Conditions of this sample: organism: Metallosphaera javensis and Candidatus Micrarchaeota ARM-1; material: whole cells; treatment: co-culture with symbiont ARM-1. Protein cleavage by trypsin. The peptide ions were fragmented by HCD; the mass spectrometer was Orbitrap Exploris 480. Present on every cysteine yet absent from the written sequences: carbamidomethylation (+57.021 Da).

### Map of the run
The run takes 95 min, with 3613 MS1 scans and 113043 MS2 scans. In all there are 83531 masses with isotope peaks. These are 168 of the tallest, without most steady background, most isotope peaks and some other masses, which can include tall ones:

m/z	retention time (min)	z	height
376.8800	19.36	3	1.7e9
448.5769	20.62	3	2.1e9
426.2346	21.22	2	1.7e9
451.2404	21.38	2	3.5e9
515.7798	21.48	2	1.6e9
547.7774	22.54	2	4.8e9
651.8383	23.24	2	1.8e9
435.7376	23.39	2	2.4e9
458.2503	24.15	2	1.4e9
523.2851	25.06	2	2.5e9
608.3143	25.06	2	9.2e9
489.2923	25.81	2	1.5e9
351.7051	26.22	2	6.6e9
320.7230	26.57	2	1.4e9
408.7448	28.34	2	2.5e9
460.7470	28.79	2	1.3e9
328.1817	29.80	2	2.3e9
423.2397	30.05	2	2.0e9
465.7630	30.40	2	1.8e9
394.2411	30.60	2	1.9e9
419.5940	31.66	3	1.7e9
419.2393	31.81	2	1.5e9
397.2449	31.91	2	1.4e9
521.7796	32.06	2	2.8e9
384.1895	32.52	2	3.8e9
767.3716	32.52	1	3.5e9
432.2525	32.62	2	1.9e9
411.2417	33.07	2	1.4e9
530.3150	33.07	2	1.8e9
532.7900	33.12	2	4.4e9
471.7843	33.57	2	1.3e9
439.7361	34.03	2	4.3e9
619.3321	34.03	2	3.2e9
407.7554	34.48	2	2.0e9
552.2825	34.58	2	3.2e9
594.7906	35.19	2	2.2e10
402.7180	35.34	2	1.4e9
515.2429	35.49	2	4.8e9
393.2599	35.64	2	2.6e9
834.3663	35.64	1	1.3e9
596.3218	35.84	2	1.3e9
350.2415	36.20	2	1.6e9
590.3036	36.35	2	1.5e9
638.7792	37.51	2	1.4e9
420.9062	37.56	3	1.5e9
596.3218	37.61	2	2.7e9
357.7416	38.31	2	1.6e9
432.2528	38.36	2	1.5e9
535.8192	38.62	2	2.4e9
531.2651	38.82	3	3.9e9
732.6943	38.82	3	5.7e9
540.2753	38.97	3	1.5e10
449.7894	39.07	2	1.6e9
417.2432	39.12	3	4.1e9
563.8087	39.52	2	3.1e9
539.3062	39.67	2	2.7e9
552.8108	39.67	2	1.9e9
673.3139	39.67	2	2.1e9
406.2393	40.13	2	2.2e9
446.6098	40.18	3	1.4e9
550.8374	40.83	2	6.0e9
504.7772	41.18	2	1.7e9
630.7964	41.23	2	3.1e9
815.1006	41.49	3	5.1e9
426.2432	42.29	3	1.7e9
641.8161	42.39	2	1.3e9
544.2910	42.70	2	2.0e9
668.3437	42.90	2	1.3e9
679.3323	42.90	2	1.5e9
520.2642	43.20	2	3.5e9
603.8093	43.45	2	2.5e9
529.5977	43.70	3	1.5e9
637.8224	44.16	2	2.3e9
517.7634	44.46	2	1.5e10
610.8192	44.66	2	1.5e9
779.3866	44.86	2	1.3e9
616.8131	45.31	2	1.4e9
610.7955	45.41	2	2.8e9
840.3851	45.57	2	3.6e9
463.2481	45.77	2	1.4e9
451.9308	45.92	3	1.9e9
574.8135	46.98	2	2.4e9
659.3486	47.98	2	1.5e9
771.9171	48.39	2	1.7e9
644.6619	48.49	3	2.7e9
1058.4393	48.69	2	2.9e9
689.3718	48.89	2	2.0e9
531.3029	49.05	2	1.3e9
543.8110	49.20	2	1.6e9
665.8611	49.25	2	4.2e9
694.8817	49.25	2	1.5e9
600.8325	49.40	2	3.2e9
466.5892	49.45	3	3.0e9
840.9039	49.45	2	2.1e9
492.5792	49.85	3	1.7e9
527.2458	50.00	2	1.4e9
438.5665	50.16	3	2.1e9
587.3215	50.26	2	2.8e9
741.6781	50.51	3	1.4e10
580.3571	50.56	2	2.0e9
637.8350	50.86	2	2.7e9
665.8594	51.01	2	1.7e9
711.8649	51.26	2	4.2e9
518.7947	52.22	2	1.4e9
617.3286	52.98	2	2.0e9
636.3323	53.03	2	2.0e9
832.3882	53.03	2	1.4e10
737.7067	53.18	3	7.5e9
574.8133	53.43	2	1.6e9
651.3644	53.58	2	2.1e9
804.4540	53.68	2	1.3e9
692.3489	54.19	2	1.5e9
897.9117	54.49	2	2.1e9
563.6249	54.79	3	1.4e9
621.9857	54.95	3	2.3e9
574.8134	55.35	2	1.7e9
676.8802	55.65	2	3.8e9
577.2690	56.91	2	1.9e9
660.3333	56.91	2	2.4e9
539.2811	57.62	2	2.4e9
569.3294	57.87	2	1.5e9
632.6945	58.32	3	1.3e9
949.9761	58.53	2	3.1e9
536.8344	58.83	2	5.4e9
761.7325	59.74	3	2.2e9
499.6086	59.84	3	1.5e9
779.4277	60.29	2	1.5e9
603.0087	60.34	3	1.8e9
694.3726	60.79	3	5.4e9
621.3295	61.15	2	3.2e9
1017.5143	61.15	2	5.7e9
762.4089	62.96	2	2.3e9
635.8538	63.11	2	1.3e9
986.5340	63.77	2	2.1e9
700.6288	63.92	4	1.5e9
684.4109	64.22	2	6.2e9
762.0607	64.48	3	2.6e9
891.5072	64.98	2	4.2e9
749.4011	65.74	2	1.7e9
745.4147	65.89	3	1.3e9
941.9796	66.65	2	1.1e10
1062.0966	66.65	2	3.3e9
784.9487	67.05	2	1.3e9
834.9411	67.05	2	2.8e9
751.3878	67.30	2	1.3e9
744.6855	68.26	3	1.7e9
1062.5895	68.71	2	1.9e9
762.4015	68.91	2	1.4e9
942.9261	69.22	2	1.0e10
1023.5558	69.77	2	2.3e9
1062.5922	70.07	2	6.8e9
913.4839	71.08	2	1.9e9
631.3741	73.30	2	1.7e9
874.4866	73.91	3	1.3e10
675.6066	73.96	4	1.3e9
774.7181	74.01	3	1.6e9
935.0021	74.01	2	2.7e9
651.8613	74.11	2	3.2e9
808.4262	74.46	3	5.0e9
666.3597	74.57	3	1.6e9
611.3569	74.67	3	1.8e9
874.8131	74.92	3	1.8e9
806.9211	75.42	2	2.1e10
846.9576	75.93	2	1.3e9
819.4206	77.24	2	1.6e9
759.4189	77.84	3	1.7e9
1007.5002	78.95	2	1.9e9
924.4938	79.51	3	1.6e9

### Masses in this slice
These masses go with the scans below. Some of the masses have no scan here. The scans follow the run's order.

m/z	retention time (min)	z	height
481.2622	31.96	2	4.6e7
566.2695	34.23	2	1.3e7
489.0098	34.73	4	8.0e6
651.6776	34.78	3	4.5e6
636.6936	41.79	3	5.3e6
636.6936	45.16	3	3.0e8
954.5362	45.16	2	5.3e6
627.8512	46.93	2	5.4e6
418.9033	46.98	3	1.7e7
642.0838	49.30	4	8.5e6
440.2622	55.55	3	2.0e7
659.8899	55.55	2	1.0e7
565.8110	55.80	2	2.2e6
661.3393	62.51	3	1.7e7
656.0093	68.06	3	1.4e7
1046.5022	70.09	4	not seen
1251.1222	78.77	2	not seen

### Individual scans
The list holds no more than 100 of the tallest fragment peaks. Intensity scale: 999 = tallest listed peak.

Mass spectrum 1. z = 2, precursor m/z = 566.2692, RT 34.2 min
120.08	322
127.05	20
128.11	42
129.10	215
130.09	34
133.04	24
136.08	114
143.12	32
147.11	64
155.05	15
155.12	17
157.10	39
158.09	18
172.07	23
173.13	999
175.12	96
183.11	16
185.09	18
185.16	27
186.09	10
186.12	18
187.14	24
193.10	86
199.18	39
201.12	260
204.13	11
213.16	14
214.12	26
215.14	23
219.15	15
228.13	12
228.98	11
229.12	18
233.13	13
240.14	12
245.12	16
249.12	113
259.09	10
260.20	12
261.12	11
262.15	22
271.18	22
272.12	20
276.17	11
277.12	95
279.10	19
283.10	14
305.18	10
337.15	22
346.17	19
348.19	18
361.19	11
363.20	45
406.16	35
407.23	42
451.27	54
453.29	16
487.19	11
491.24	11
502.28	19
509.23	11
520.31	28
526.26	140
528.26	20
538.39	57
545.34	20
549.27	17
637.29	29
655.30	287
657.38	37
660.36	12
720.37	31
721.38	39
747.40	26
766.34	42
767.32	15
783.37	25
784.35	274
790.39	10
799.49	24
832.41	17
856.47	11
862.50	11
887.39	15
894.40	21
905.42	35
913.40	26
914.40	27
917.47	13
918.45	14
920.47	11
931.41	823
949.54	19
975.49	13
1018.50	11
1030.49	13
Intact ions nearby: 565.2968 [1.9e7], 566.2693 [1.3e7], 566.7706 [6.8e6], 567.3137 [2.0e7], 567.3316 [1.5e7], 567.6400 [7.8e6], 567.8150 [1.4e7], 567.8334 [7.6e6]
Labelled peaks:
y1 +R 175.12
y2 +S 262.15
y3 +T 363.20
y4 +Y 526.26
y5 +E 655.30
y6 +E 784.35
y7 +F 931.41
y8 +V 1030.49
b2 +TV 201.12
b3 +F 348.19
y1-NH3 158.09
y2-NH3 245.12
y3-NH3 346.17
y4-NH3 509.23
y5-H2O 637.29
y6-H2O 766.34
y6-NH3 767.32
y7-H2O 913.40
b2-H2O 183.11
a2 173.13
FE-CO internal 249.12
EE internal 259.09
FE internal 277.12
FEE internal 406.16
imm. F 120.08
imm. Y 136.08
y7-H2O isotope 914.40
Interpretation: TVFEEYTSR
Chance of being right: 99%

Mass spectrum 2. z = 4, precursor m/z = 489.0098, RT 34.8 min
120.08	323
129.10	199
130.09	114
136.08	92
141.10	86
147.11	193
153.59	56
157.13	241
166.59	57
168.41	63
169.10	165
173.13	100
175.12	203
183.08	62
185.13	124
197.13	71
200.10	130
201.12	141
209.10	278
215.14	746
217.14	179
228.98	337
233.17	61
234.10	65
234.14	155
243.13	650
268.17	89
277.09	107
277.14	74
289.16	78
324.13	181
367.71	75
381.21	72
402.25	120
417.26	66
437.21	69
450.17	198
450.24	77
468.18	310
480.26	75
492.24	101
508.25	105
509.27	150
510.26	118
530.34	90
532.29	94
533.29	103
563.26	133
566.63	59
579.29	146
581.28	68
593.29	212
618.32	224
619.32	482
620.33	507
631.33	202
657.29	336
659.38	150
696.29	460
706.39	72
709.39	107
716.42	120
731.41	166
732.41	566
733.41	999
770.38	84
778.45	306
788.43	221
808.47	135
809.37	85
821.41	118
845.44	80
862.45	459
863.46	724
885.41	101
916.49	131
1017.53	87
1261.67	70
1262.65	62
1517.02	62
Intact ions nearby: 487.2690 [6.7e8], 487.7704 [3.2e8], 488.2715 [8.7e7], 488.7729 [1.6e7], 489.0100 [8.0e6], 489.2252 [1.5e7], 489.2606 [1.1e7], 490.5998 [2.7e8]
Labelled peaks:
y1 +R 175.12
y3 +NK 417.26
y4 +L 530.34
y5 +E 659.38
y6 +E 788.43
y7 +Q 916.49
y8 +T 1017.53
y8++ 509.27
y10 +PF 1261.67
y10++ 631.33
y14+++ 566.63
b2 +LA 185.13
b6 579.29
y7-NH3++ 450.24
a2 157.13
imm. F 120.08
Interpretation: LAAGEHLPFTQEELNKR
Chance of being right: 99%

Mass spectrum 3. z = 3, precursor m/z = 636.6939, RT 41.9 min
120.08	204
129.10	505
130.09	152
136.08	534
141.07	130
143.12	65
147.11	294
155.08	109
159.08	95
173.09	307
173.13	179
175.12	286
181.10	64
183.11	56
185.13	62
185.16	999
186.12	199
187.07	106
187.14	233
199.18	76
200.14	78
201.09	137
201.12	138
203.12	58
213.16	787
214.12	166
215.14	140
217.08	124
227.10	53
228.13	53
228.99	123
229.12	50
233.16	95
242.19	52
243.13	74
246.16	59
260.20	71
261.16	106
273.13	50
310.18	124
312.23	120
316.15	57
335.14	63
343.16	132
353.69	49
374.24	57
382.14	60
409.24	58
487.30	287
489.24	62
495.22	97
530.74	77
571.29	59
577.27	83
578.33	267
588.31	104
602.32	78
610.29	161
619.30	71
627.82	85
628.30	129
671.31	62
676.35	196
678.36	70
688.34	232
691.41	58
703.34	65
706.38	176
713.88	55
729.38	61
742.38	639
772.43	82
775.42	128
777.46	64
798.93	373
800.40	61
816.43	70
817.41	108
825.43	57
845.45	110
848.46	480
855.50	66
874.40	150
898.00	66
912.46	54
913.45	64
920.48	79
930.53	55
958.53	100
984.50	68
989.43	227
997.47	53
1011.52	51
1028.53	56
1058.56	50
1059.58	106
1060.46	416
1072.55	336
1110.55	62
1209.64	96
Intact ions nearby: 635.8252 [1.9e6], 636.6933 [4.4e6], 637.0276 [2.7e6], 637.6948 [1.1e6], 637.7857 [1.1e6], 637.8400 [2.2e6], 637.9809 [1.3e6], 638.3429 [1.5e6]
Labelled peaks:
y1 +R 175.12
y4 +QAL 487.30
y5 +D 602.32
y7 +AV 772.43
y9 +PD 984.50
y11++ +NR 627.82
y12++ +T 678.36
y13++ +A 713.88
y14++ +G 742.38
y15++ +I 798.93
y16++ +V 848.46
y17++ +V 898.00
b2 +IV 213.16
b3 +V 312.23
b15++ 775.42
a2 185.16
VDQ internal 343.16
Interpretation: IVVIGATNRPDAVDQALR
Chance of being right: 99%

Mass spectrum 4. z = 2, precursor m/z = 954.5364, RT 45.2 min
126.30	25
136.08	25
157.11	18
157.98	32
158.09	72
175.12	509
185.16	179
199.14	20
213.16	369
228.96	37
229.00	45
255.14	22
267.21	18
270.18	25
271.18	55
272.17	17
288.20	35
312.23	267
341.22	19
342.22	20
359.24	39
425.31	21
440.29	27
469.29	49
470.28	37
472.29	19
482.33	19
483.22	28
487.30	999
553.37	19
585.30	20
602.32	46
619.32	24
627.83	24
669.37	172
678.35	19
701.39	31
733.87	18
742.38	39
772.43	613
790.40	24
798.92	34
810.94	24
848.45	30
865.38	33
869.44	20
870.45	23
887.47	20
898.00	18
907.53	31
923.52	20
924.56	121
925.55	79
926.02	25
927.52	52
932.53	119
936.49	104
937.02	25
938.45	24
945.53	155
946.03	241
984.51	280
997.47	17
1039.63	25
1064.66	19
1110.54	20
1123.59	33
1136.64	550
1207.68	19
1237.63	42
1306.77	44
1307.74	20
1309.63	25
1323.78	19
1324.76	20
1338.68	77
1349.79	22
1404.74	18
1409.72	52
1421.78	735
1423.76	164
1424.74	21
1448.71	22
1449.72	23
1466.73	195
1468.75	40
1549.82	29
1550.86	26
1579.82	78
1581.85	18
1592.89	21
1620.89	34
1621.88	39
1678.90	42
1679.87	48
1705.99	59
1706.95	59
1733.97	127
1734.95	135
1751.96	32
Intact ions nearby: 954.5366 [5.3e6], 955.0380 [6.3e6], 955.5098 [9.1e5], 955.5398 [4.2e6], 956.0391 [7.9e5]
Same neutral mass as scan 3, in a different charge state, but 3 min later. Recurring here: scan 3's y7, y9, y11++, y12++, y14++, y15++, y16++ and y17++.
Labelled peaks:
y1 +R 175.12
y2 +L 288.20
y3 +A 359.24
y4 +Q 487.30
y5 +D 602.32
y6 +V 701.39
y7 +A 772.43
y8 +D 887.47
y9 +P 984.51
y11++ +NR 627.83
y12++ +T 678.35
y14++ +GA 742.38
y15++ +I 798.92
y16++ +V 848.45
y17++ +V 898.00
b2 +IV 213.16
b3 +V 312.23
b4 +I 425.31
b5 +G 482.33
b6 +A 553.37
b9 +TNR 924.56
b11 +PD 1136.64
b12 +A 1207.68
b14 +VD 1421.78
b15 +Q 1549.82
b16 +A 1620.89
b16++ 810.94
b17 +L 1733.97
y1-H2O 157.11
y1-NH3 158.09
y2-NH3 271.18
y3-NH3 342.22
y4-H2O 469.29
y4-NH3 470.28
y5-NH3 585.30
y8-H2O 869.44
y8-NH3 870.45
y10-NH3 1123.59
y11-NH3 1237.63
y11-NH3++ 619.32
y12-NH3 1338.68
y13-NH3 1409.72
y14-NH3 1466.73
y14-NH3++ 733.87
y15-NH3 1579.82
y15-NH3++ 790.40
y16-NH3 1678.90
b9-NH3 907.53
b14-NH3 1404.74
a2 185.16
a16 1592.89
parent-H2O++ 945.53
parent-NH3++ 946.03
VV internal 199.14
VIG internal 270.18
VIGA internal 341.22
Interpretation: IVVIGATNRPDAVDQALR
Chance of being right: 99%

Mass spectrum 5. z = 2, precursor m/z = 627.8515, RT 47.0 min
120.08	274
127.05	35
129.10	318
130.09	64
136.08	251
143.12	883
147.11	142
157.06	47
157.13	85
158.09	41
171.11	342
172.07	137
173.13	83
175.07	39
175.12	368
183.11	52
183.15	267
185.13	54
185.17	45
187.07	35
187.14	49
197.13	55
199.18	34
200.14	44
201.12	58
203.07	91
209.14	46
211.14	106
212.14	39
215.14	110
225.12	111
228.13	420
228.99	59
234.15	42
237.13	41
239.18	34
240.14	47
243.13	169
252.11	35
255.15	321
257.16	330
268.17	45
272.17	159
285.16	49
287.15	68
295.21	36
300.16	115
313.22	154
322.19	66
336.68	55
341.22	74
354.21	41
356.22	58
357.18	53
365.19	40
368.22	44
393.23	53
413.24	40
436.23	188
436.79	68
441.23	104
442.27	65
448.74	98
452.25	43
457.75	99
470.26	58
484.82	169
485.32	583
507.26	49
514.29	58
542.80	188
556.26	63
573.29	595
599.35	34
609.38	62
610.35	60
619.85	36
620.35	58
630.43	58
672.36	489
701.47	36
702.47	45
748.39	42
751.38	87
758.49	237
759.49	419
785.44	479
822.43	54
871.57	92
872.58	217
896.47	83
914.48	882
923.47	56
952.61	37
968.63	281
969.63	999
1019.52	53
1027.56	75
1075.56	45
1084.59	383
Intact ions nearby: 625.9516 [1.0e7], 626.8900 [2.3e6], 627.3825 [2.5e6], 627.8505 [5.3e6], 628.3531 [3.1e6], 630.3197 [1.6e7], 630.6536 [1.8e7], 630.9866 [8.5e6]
Labelled peaks:
y1 +R 175.12
y2 +F 322.19
y3 +N 436.23
y4 +H 573.29
y5 +V 672.36
y5++ 336.68
y6 +L 785.44
y6++ 393.23
y7 +E 914.48
y7++ 457.75
y8 +I 1027.56
y8++ 514.29
y9 +G 1084.59
y9++ 542.80
b2 +GL 171.11
b3 +G 228.13
b4 +I 341.22
b5 +E 470.26
y1-NH3 158.09
y4-NH3 556.26
y7-H2O 896.47
y7-H2O++ 448.74
b5-H2O 452.25
a2 143.12
a3 200.14
a4 313.22
a5 442.27
VH-CO internal 209.14
IE-CO internal 215.14
IE-H2O internal 225.12
VH internal 237.13
IE internal 243.13
HN internal 252.11
GIE internal 300.16
IEL internal 356.22
LGIE internal 413.24
imm. F 120.08
Interpretation: GLGIELVHNFR
Chance of being right: 99%

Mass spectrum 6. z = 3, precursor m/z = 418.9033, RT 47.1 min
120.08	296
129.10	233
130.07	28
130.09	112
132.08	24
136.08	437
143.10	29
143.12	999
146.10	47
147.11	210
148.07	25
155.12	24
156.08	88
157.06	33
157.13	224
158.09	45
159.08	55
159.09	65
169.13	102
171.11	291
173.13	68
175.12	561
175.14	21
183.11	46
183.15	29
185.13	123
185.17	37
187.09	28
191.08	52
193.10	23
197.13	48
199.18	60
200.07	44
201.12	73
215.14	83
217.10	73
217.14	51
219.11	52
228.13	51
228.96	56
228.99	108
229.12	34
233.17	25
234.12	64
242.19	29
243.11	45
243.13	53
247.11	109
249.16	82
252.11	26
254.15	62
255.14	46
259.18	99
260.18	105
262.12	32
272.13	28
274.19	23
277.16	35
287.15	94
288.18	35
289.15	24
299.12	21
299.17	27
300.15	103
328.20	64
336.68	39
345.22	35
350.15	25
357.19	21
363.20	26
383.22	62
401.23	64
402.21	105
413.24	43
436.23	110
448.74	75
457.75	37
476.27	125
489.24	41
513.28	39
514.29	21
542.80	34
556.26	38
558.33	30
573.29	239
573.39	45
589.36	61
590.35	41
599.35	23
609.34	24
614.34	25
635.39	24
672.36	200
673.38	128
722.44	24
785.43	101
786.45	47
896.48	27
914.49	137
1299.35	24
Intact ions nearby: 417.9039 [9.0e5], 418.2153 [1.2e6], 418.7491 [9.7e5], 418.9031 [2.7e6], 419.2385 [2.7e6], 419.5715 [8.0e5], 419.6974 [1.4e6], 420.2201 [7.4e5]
The same neutral mass as scan 5, at another charge and at about the same time. The peaks in common include scan 5's y3, y4, y5, y5++, y7, y7++, y8++ and y9++.
Labelled peaks:
y1 +R 175.12
y3 +NF 436.23
y4 +H 573.29
y4++ 287.15
y5 +V 672.36
y5++ 336.68
y7 +EL 914.49
y7++ 457.75
y8++ +I 514.29
y9++ +G 542.80
b2 +GL 171.11
b3 +G 228.13
y1-NH3 158.09
y4-NH3 556.26
y7-H2O 896.48
y7-H2O++ 448.74
a2 143.12
IE-CO internal 215.14
NF-CO internal 234.12
IE internal 243.13
NF internal 262.12
LGIE internal 413.24
imm. F 120.08
Interpretation: GLGIELVHNFR
Chance of being right: 99%

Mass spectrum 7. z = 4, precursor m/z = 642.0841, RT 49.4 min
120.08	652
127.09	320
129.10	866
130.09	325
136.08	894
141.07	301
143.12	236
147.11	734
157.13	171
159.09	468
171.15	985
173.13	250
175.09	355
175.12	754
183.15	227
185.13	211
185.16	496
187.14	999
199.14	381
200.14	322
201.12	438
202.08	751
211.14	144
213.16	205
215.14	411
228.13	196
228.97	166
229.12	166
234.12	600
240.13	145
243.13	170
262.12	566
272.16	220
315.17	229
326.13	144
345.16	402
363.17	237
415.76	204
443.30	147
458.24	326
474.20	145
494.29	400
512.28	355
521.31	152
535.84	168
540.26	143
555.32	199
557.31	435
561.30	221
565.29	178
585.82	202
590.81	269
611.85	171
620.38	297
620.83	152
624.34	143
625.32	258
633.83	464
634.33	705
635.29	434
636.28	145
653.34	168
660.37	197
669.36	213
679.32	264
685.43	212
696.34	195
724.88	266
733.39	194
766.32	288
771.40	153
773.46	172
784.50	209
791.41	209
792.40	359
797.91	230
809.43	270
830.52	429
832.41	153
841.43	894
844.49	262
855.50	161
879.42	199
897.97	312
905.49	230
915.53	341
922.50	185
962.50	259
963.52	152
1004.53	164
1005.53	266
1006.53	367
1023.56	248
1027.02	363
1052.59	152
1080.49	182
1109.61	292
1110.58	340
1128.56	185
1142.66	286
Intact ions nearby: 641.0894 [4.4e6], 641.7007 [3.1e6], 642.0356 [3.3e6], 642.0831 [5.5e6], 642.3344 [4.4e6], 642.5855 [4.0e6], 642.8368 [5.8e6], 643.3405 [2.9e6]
Labelled peaks:
y1 +K 147.11
y4 +EER 561.30
y5 +V 660.37
y6 +L 773.46
y7 +A 844.49
y8 +A 915.53
y9 +H 1052.59
y10 +G 1109.61
y11++ +L 611.85
y12++ +D 669.36
y13++ +Q 733.39
y14++ +E 797.91
y15++ +S 841.43
y16++ +I 897.97
y17++ +E 962.50
y18++ +E 1027.02
b2 +VV 199.14
b7 771.40
y1-H2O 129.10
y1-NH3 130.09
y13-NH3++ 724.88
b6-H2O 624.34
b6-NH3 625.32
a2 171.15
SNI internal 315.17
Interpretation: VVSNIEEISEQDLGHAALVEERK
Chance of being right: 99%

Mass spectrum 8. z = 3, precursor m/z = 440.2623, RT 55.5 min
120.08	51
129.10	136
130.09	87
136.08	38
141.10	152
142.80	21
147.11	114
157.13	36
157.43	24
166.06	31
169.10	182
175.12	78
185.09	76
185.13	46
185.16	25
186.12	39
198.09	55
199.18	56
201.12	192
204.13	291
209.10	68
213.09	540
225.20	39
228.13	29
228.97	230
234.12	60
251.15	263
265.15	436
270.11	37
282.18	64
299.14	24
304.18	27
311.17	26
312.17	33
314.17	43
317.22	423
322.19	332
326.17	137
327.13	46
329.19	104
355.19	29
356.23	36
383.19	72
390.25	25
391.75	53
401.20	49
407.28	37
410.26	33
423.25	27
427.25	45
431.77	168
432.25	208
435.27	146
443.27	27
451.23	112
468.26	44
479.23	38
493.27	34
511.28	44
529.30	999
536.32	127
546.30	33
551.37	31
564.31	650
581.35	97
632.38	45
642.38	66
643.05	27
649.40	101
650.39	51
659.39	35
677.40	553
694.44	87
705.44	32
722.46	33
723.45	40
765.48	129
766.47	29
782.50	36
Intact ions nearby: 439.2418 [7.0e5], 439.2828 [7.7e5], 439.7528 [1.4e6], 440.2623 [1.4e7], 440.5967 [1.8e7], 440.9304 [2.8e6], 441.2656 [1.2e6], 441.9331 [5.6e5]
Labelled peaks:
y1 +K 147.11
y2 +G 204.13
y3 +I 317.22
y4 +D 432.25
y5 +P 529.30
y5++ 265.15
y6 +L 642.38
b2 +LH 251.15
b3 +A 322.19
b4 +L 435.27
b5 +E 564.31
b6 +L 677.40
y1-H2O 129.10
y1-NH3 130.09
y2-H2O 186.12
y5-H2O 511.28
b3-H2O 304.18
b6-H2O 659.39
a4 407.28
a5 536.32
a6 649.40
AL-CO internal 157.13
PD-CO internal 185.09
AL internal 185.13
HA internal 209.10
PD internal 213.09
ALE internal 314.17
LPD internal 326.17
PDIG internal 383.19
ALEL internal 427.25
HALE internal 451.23
Interpretation: LHALELLPDIGK
Chance of being right: 99%

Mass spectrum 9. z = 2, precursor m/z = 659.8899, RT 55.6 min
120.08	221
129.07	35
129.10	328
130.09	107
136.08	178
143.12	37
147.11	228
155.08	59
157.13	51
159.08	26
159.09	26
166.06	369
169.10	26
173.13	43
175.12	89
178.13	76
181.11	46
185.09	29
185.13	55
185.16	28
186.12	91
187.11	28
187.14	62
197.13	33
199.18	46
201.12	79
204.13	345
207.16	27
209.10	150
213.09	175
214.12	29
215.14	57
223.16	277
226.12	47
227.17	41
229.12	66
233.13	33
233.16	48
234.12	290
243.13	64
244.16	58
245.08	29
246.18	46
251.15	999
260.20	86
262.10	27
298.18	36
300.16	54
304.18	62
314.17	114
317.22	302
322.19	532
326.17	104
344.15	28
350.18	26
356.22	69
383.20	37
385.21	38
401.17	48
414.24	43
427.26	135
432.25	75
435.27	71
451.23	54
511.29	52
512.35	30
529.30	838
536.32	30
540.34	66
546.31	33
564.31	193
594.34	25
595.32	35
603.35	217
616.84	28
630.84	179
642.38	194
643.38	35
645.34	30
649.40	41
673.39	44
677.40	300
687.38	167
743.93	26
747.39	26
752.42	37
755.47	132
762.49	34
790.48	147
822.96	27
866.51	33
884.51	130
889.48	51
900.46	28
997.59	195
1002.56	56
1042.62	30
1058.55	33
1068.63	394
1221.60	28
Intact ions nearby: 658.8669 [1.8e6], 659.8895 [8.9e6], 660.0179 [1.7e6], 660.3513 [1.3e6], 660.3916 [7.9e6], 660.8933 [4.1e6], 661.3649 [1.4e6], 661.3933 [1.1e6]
Same neutral mass as scan 8, in a different charge state and at about the same time. Shared peaks include that scan's b5, b6, y1, y2, y3, y4, y5 and y6.
Labelled peaks:
y1 +K 147.11
y2 +G 204.13
y3 +I 317.22
y4 +D 432.25
y5 +P 529.30
y6 +L 642.38
y7 +L 755.47
y8 +E 884.51
y9 +L 997.59
y10 +A 1068.63
y11++ +H 603.35
b2 +LH 251.15
b3 +A 322.19
b4 +L 435.27
b5 +E 564.31
b6 +L 677.40
b7 +L 790.48
b9 +PD 1002.56
y1-H2O 129.10
y1-NH3 130.09
y2-H2O 186.12
y2-NH3 187.11
y5-H2O 511.29
y11-H2O++ 594.34
b3-H2O 304.18
b5-H2O 546.31
a2 223.16
a5 536.32
a6 649.40
a7 762.49
AL-CO internal 157.13
HA-CO internal 181.11
PD-CO internal 185.09
AL internal 185.13
LL-CO internal 199.18
DI-CO internal 201.12
HA internal 209.10
PD internal 213.09
LE-CO internal 215.14
LL internal 227.17
DI internal 229.12
LE internal 243.13
ALE internal 314.17
LPD internal 326.17
LEL internal 356.22
ALEL internal 427.26
HALE internal 451.23
Interpretation: LHALELLPDIGK
Chance of being right: 99%

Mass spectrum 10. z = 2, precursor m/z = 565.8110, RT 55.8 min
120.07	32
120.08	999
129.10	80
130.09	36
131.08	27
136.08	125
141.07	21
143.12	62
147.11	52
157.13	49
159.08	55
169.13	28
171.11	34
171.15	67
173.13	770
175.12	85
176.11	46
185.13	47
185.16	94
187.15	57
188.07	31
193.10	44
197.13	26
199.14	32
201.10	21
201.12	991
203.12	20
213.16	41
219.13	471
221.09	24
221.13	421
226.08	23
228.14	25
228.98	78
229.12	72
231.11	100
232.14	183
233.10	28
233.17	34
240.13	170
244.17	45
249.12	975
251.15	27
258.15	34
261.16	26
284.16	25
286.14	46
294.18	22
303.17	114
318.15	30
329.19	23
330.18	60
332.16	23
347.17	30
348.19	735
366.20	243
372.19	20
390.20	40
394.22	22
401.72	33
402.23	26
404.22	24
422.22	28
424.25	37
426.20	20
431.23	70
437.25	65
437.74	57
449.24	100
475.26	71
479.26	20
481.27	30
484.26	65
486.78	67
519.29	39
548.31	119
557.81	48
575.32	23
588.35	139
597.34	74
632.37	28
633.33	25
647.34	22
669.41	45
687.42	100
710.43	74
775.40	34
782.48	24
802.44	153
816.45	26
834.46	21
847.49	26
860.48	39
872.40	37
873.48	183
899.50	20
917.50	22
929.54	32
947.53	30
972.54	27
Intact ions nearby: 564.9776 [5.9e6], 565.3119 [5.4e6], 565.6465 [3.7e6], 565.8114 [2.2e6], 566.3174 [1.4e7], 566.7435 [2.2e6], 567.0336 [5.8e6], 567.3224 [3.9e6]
Labelled peaks:
y1 +R 175.12
y2 +G 232.14
y3 +D 347.17
y4 +K 475.26
y5 +I 588.35
y6 +V 687.42
y7 +D 802.44
y7++ 401.72
y8 +A 873.48
y8++ 437.25
y9 +V 972.54
y9++ 486.78
b2 +GT 159.08
b3 +V 258.15
b4 +A 329.19
y6-H2O 669.41
b2-H2O 141.07
b3-H2O 240.13
b5-H2O 426.20
a2 131.08
Interpretation: GTVADVIKDGR
Chance of being right: 99%

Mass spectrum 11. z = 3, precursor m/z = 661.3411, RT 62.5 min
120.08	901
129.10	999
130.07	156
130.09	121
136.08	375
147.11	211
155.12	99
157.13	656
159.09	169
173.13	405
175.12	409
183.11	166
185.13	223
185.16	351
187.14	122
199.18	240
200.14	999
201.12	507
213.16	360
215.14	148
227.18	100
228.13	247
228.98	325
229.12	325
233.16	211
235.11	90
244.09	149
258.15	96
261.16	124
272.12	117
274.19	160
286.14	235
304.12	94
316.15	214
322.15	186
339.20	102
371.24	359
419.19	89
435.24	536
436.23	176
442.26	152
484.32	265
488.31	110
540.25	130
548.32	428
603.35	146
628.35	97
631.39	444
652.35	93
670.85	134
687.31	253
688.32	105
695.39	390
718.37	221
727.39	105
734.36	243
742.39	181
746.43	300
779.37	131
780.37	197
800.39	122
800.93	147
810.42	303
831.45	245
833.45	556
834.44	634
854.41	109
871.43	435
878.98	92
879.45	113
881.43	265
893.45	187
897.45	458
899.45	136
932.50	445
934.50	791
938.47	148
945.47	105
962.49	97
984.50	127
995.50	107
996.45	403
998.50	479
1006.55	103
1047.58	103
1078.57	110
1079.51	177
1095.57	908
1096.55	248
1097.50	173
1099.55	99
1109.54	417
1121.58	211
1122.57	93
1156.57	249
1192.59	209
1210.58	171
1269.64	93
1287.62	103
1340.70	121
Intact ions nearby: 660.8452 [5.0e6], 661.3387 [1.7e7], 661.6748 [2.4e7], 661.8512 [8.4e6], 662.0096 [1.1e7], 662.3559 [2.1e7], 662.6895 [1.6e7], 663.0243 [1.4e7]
Labelled peaks:
y1 +R 175.12
y2 +M[+15.9949] 322.15
y3 +I 435.24
y4 +I 548.32
y5 +F 695.39
y6 +D 810.42
y7 +S 897.45
y8 +T 998.50
y14++ 899.45
b2 +AL 185.13
b4 +KE 442.26
b5 +W 628.35
b6 +N 742.39
b7 +E 871.43
b8 +L 984.50
b11 +TSD 1287.62
y3-CH4SO 371.24
y4-CH4SO 484.32
y5-CH4SO 631.39
y7-CH4SO 833.45
y7-H2O 879.45
y8-CH4SO 934.50
y9-CH4SO 1047.58
b7-NH3 854.41
a2 157.13
imm. F 120.08
imm. W 159.09
Interpretation: ALKEWNELTSDFIIM[+15.9949]R
Chance of being right: 99%

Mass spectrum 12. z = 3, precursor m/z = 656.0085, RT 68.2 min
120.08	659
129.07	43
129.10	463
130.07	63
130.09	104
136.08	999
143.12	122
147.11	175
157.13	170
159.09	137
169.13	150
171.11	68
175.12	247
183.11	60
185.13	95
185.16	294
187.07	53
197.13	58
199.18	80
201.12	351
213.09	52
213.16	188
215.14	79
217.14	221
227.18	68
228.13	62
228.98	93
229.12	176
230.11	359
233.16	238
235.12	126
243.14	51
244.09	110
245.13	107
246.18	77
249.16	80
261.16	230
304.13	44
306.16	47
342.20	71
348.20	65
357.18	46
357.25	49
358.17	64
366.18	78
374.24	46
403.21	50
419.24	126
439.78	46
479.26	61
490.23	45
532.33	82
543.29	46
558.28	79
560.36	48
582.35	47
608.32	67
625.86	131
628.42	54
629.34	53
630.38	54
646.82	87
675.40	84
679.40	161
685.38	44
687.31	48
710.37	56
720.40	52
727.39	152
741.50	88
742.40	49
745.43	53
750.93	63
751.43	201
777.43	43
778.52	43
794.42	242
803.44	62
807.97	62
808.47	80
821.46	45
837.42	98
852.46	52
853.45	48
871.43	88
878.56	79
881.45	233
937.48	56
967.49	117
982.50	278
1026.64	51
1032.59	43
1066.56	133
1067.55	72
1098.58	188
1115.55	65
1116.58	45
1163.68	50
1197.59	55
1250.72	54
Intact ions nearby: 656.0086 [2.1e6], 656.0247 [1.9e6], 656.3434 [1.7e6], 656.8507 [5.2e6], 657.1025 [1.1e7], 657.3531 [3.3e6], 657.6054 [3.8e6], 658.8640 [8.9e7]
Against scan 11, this peptide measures about 16.00 Da lighter. Shared peaks include scan 11's b2, b7 and y1. Moved by the same mass: that scan's y2 to 306.16, y3 to 419.24, y4 to 532.33, y5 to 679.40, y6 to 794.42.
Labelled peaks:
y1 +R 175.12
y2 +M 306.16
y3 +I 419.24
y4 +I 532.33
y5 +F 679.40
y6 +D 794.42
y7 +S 881.45
y8 +T 982.50
b2 +AL 185.13
b7 871.43
b9++ +LT 543.29
b8-NH3 967.49
b9-H2O 1067.55
a2 157.13
NEL internal 357.18
FII internal 374.24
imm. F 120.08
imm. W 159.09
Interpretation: ALKEWNELTSDFIIMR
Chance of being right: 99%

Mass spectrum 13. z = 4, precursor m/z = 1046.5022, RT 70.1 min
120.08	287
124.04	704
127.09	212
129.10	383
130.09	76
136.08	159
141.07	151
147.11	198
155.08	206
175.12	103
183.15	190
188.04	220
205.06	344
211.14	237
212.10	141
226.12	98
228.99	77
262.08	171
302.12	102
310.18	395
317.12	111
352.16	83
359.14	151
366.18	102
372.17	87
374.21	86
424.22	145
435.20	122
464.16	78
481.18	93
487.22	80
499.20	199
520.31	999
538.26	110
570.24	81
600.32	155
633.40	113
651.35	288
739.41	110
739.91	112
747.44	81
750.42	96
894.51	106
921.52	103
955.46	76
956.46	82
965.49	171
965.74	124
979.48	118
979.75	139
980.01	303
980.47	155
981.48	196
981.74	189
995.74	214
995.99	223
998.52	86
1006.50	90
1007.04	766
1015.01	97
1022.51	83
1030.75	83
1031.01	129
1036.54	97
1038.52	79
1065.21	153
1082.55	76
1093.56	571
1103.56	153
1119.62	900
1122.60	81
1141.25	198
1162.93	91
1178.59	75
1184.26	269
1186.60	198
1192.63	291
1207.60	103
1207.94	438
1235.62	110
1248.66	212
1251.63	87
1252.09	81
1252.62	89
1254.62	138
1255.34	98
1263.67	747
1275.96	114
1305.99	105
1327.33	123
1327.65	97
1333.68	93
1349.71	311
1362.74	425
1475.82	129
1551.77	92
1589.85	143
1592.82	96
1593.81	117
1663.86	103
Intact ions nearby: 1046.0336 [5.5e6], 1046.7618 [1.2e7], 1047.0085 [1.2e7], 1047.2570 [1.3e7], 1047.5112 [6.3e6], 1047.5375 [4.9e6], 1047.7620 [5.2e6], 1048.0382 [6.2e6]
Labelled peaks: nothing assigned
Interpretation: unknown

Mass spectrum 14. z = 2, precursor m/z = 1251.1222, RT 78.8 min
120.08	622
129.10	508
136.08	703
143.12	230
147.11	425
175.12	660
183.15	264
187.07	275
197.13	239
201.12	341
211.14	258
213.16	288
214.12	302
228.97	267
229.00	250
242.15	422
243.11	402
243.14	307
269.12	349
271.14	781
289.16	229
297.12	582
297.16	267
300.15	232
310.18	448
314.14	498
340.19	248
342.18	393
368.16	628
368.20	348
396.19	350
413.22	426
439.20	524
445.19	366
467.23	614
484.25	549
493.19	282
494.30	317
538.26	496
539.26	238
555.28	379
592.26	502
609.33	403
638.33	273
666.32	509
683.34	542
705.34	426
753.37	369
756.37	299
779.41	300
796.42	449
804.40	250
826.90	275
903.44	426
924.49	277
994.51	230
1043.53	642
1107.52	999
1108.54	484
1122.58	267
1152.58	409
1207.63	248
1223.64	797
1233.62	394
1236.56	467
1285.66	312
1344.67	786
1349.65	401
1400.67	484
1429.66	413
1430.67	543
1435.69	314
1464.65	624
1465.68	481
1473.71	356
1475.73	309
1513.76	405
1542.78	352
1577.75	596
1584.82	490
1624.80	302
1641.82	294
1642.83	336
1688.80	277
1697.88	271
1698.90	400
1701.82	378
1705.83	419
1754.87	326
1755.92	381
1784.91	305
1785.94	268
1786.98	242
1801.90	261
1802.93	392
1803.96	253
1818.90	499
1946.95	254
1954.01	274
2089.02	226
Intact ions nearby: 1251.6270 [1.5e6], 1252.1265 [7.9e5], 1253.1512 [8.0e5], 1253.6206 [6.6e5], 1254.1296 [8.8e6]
Labelled peaks:
y1 +K 147.11
y2 +Y 310.18
y4 +AL 494.30
y5 +D 609.33
y6 +M[+15.9949] 756.37
y7 +F 903.44
y9 +GF 1107.52
y10 +E 1236.56
y11 +L 1349.65
y12 +D 1464.65
y13 +L 1577.75
y14 +Q 1705.83
y15 +L 1818.90
y16 +Q 1946.95
y18 +AA 2089.02
b3 +VGN 271.14
b4 +A 342.18
b5 +A 413.22
b6 +A 484.25
b7 +A 555.28
b8 +Q 683.34
b9 +L 796.42
b10 +Q 924.49
b12 +LD 1152.58
y9-CH4SO 1043.53
y12-CH4SO 1400.67
y13-CH4SO 1513.76
y14-CH4SO 1641.82
y14-NH3 1688.80
y15-NH3 1801.90
b5-NH3 396.19
b6-NH3 467.23
b7-NH3 538.26
b8-NH3 666.32
b9-NH3 779.41
a2 129.10
AAA internal 214.12
GNA internal 243.11
LEG internal 300.15
imm. F 120.08
imm. Y 136.08
y14-CH4SO isotope 1642.83
Interpretation: VGNAAAAQLQLDLEGFFM[+15.9949]DALYK
Chance of being right: 99%
Likely interfering peptide: AEYEVIVIGGGPVGLFGTFYSGLR (2+), giving y1 175.12, b4 493.19, b5 592.26, b6 705.34, y16 1584.82

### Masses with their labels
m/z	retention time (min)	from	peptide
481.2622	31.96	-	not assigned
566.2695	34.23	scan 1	TVFEEYTSR
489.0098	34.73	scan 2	LAAGEHLPFTQEELNKR
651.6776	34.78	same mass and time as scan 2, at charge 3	LAAGEHLPFTQEELNKR
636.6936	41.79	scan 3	IVVIGATNRPDAVDQALR
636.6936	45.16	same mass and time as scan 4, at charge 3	IVVIGATNRPDAVDQALR
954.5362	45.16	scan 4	IVVIGATNRPDAVDQALR
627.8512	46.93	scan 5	GLGIELVHNFR
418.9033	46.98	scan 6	GLGIELVHNFR
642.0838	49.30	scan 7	VVSNIEEISEQDLGHAALVEERK
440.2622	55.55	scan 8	LHALELLPDIGK
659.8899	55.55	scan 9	LHALELLPDIGK
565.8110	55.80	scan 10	GTVADVIKDGR
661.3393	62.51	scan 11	ALKEWNELTSDFIIM[+15.9949]R
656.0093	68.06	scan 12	ALKEWNELTSDFIIMR
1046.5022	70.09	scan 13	not assigned
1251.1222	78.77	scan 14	VGNAAAAQLQLDLEGFFM[+15.9949]DALYK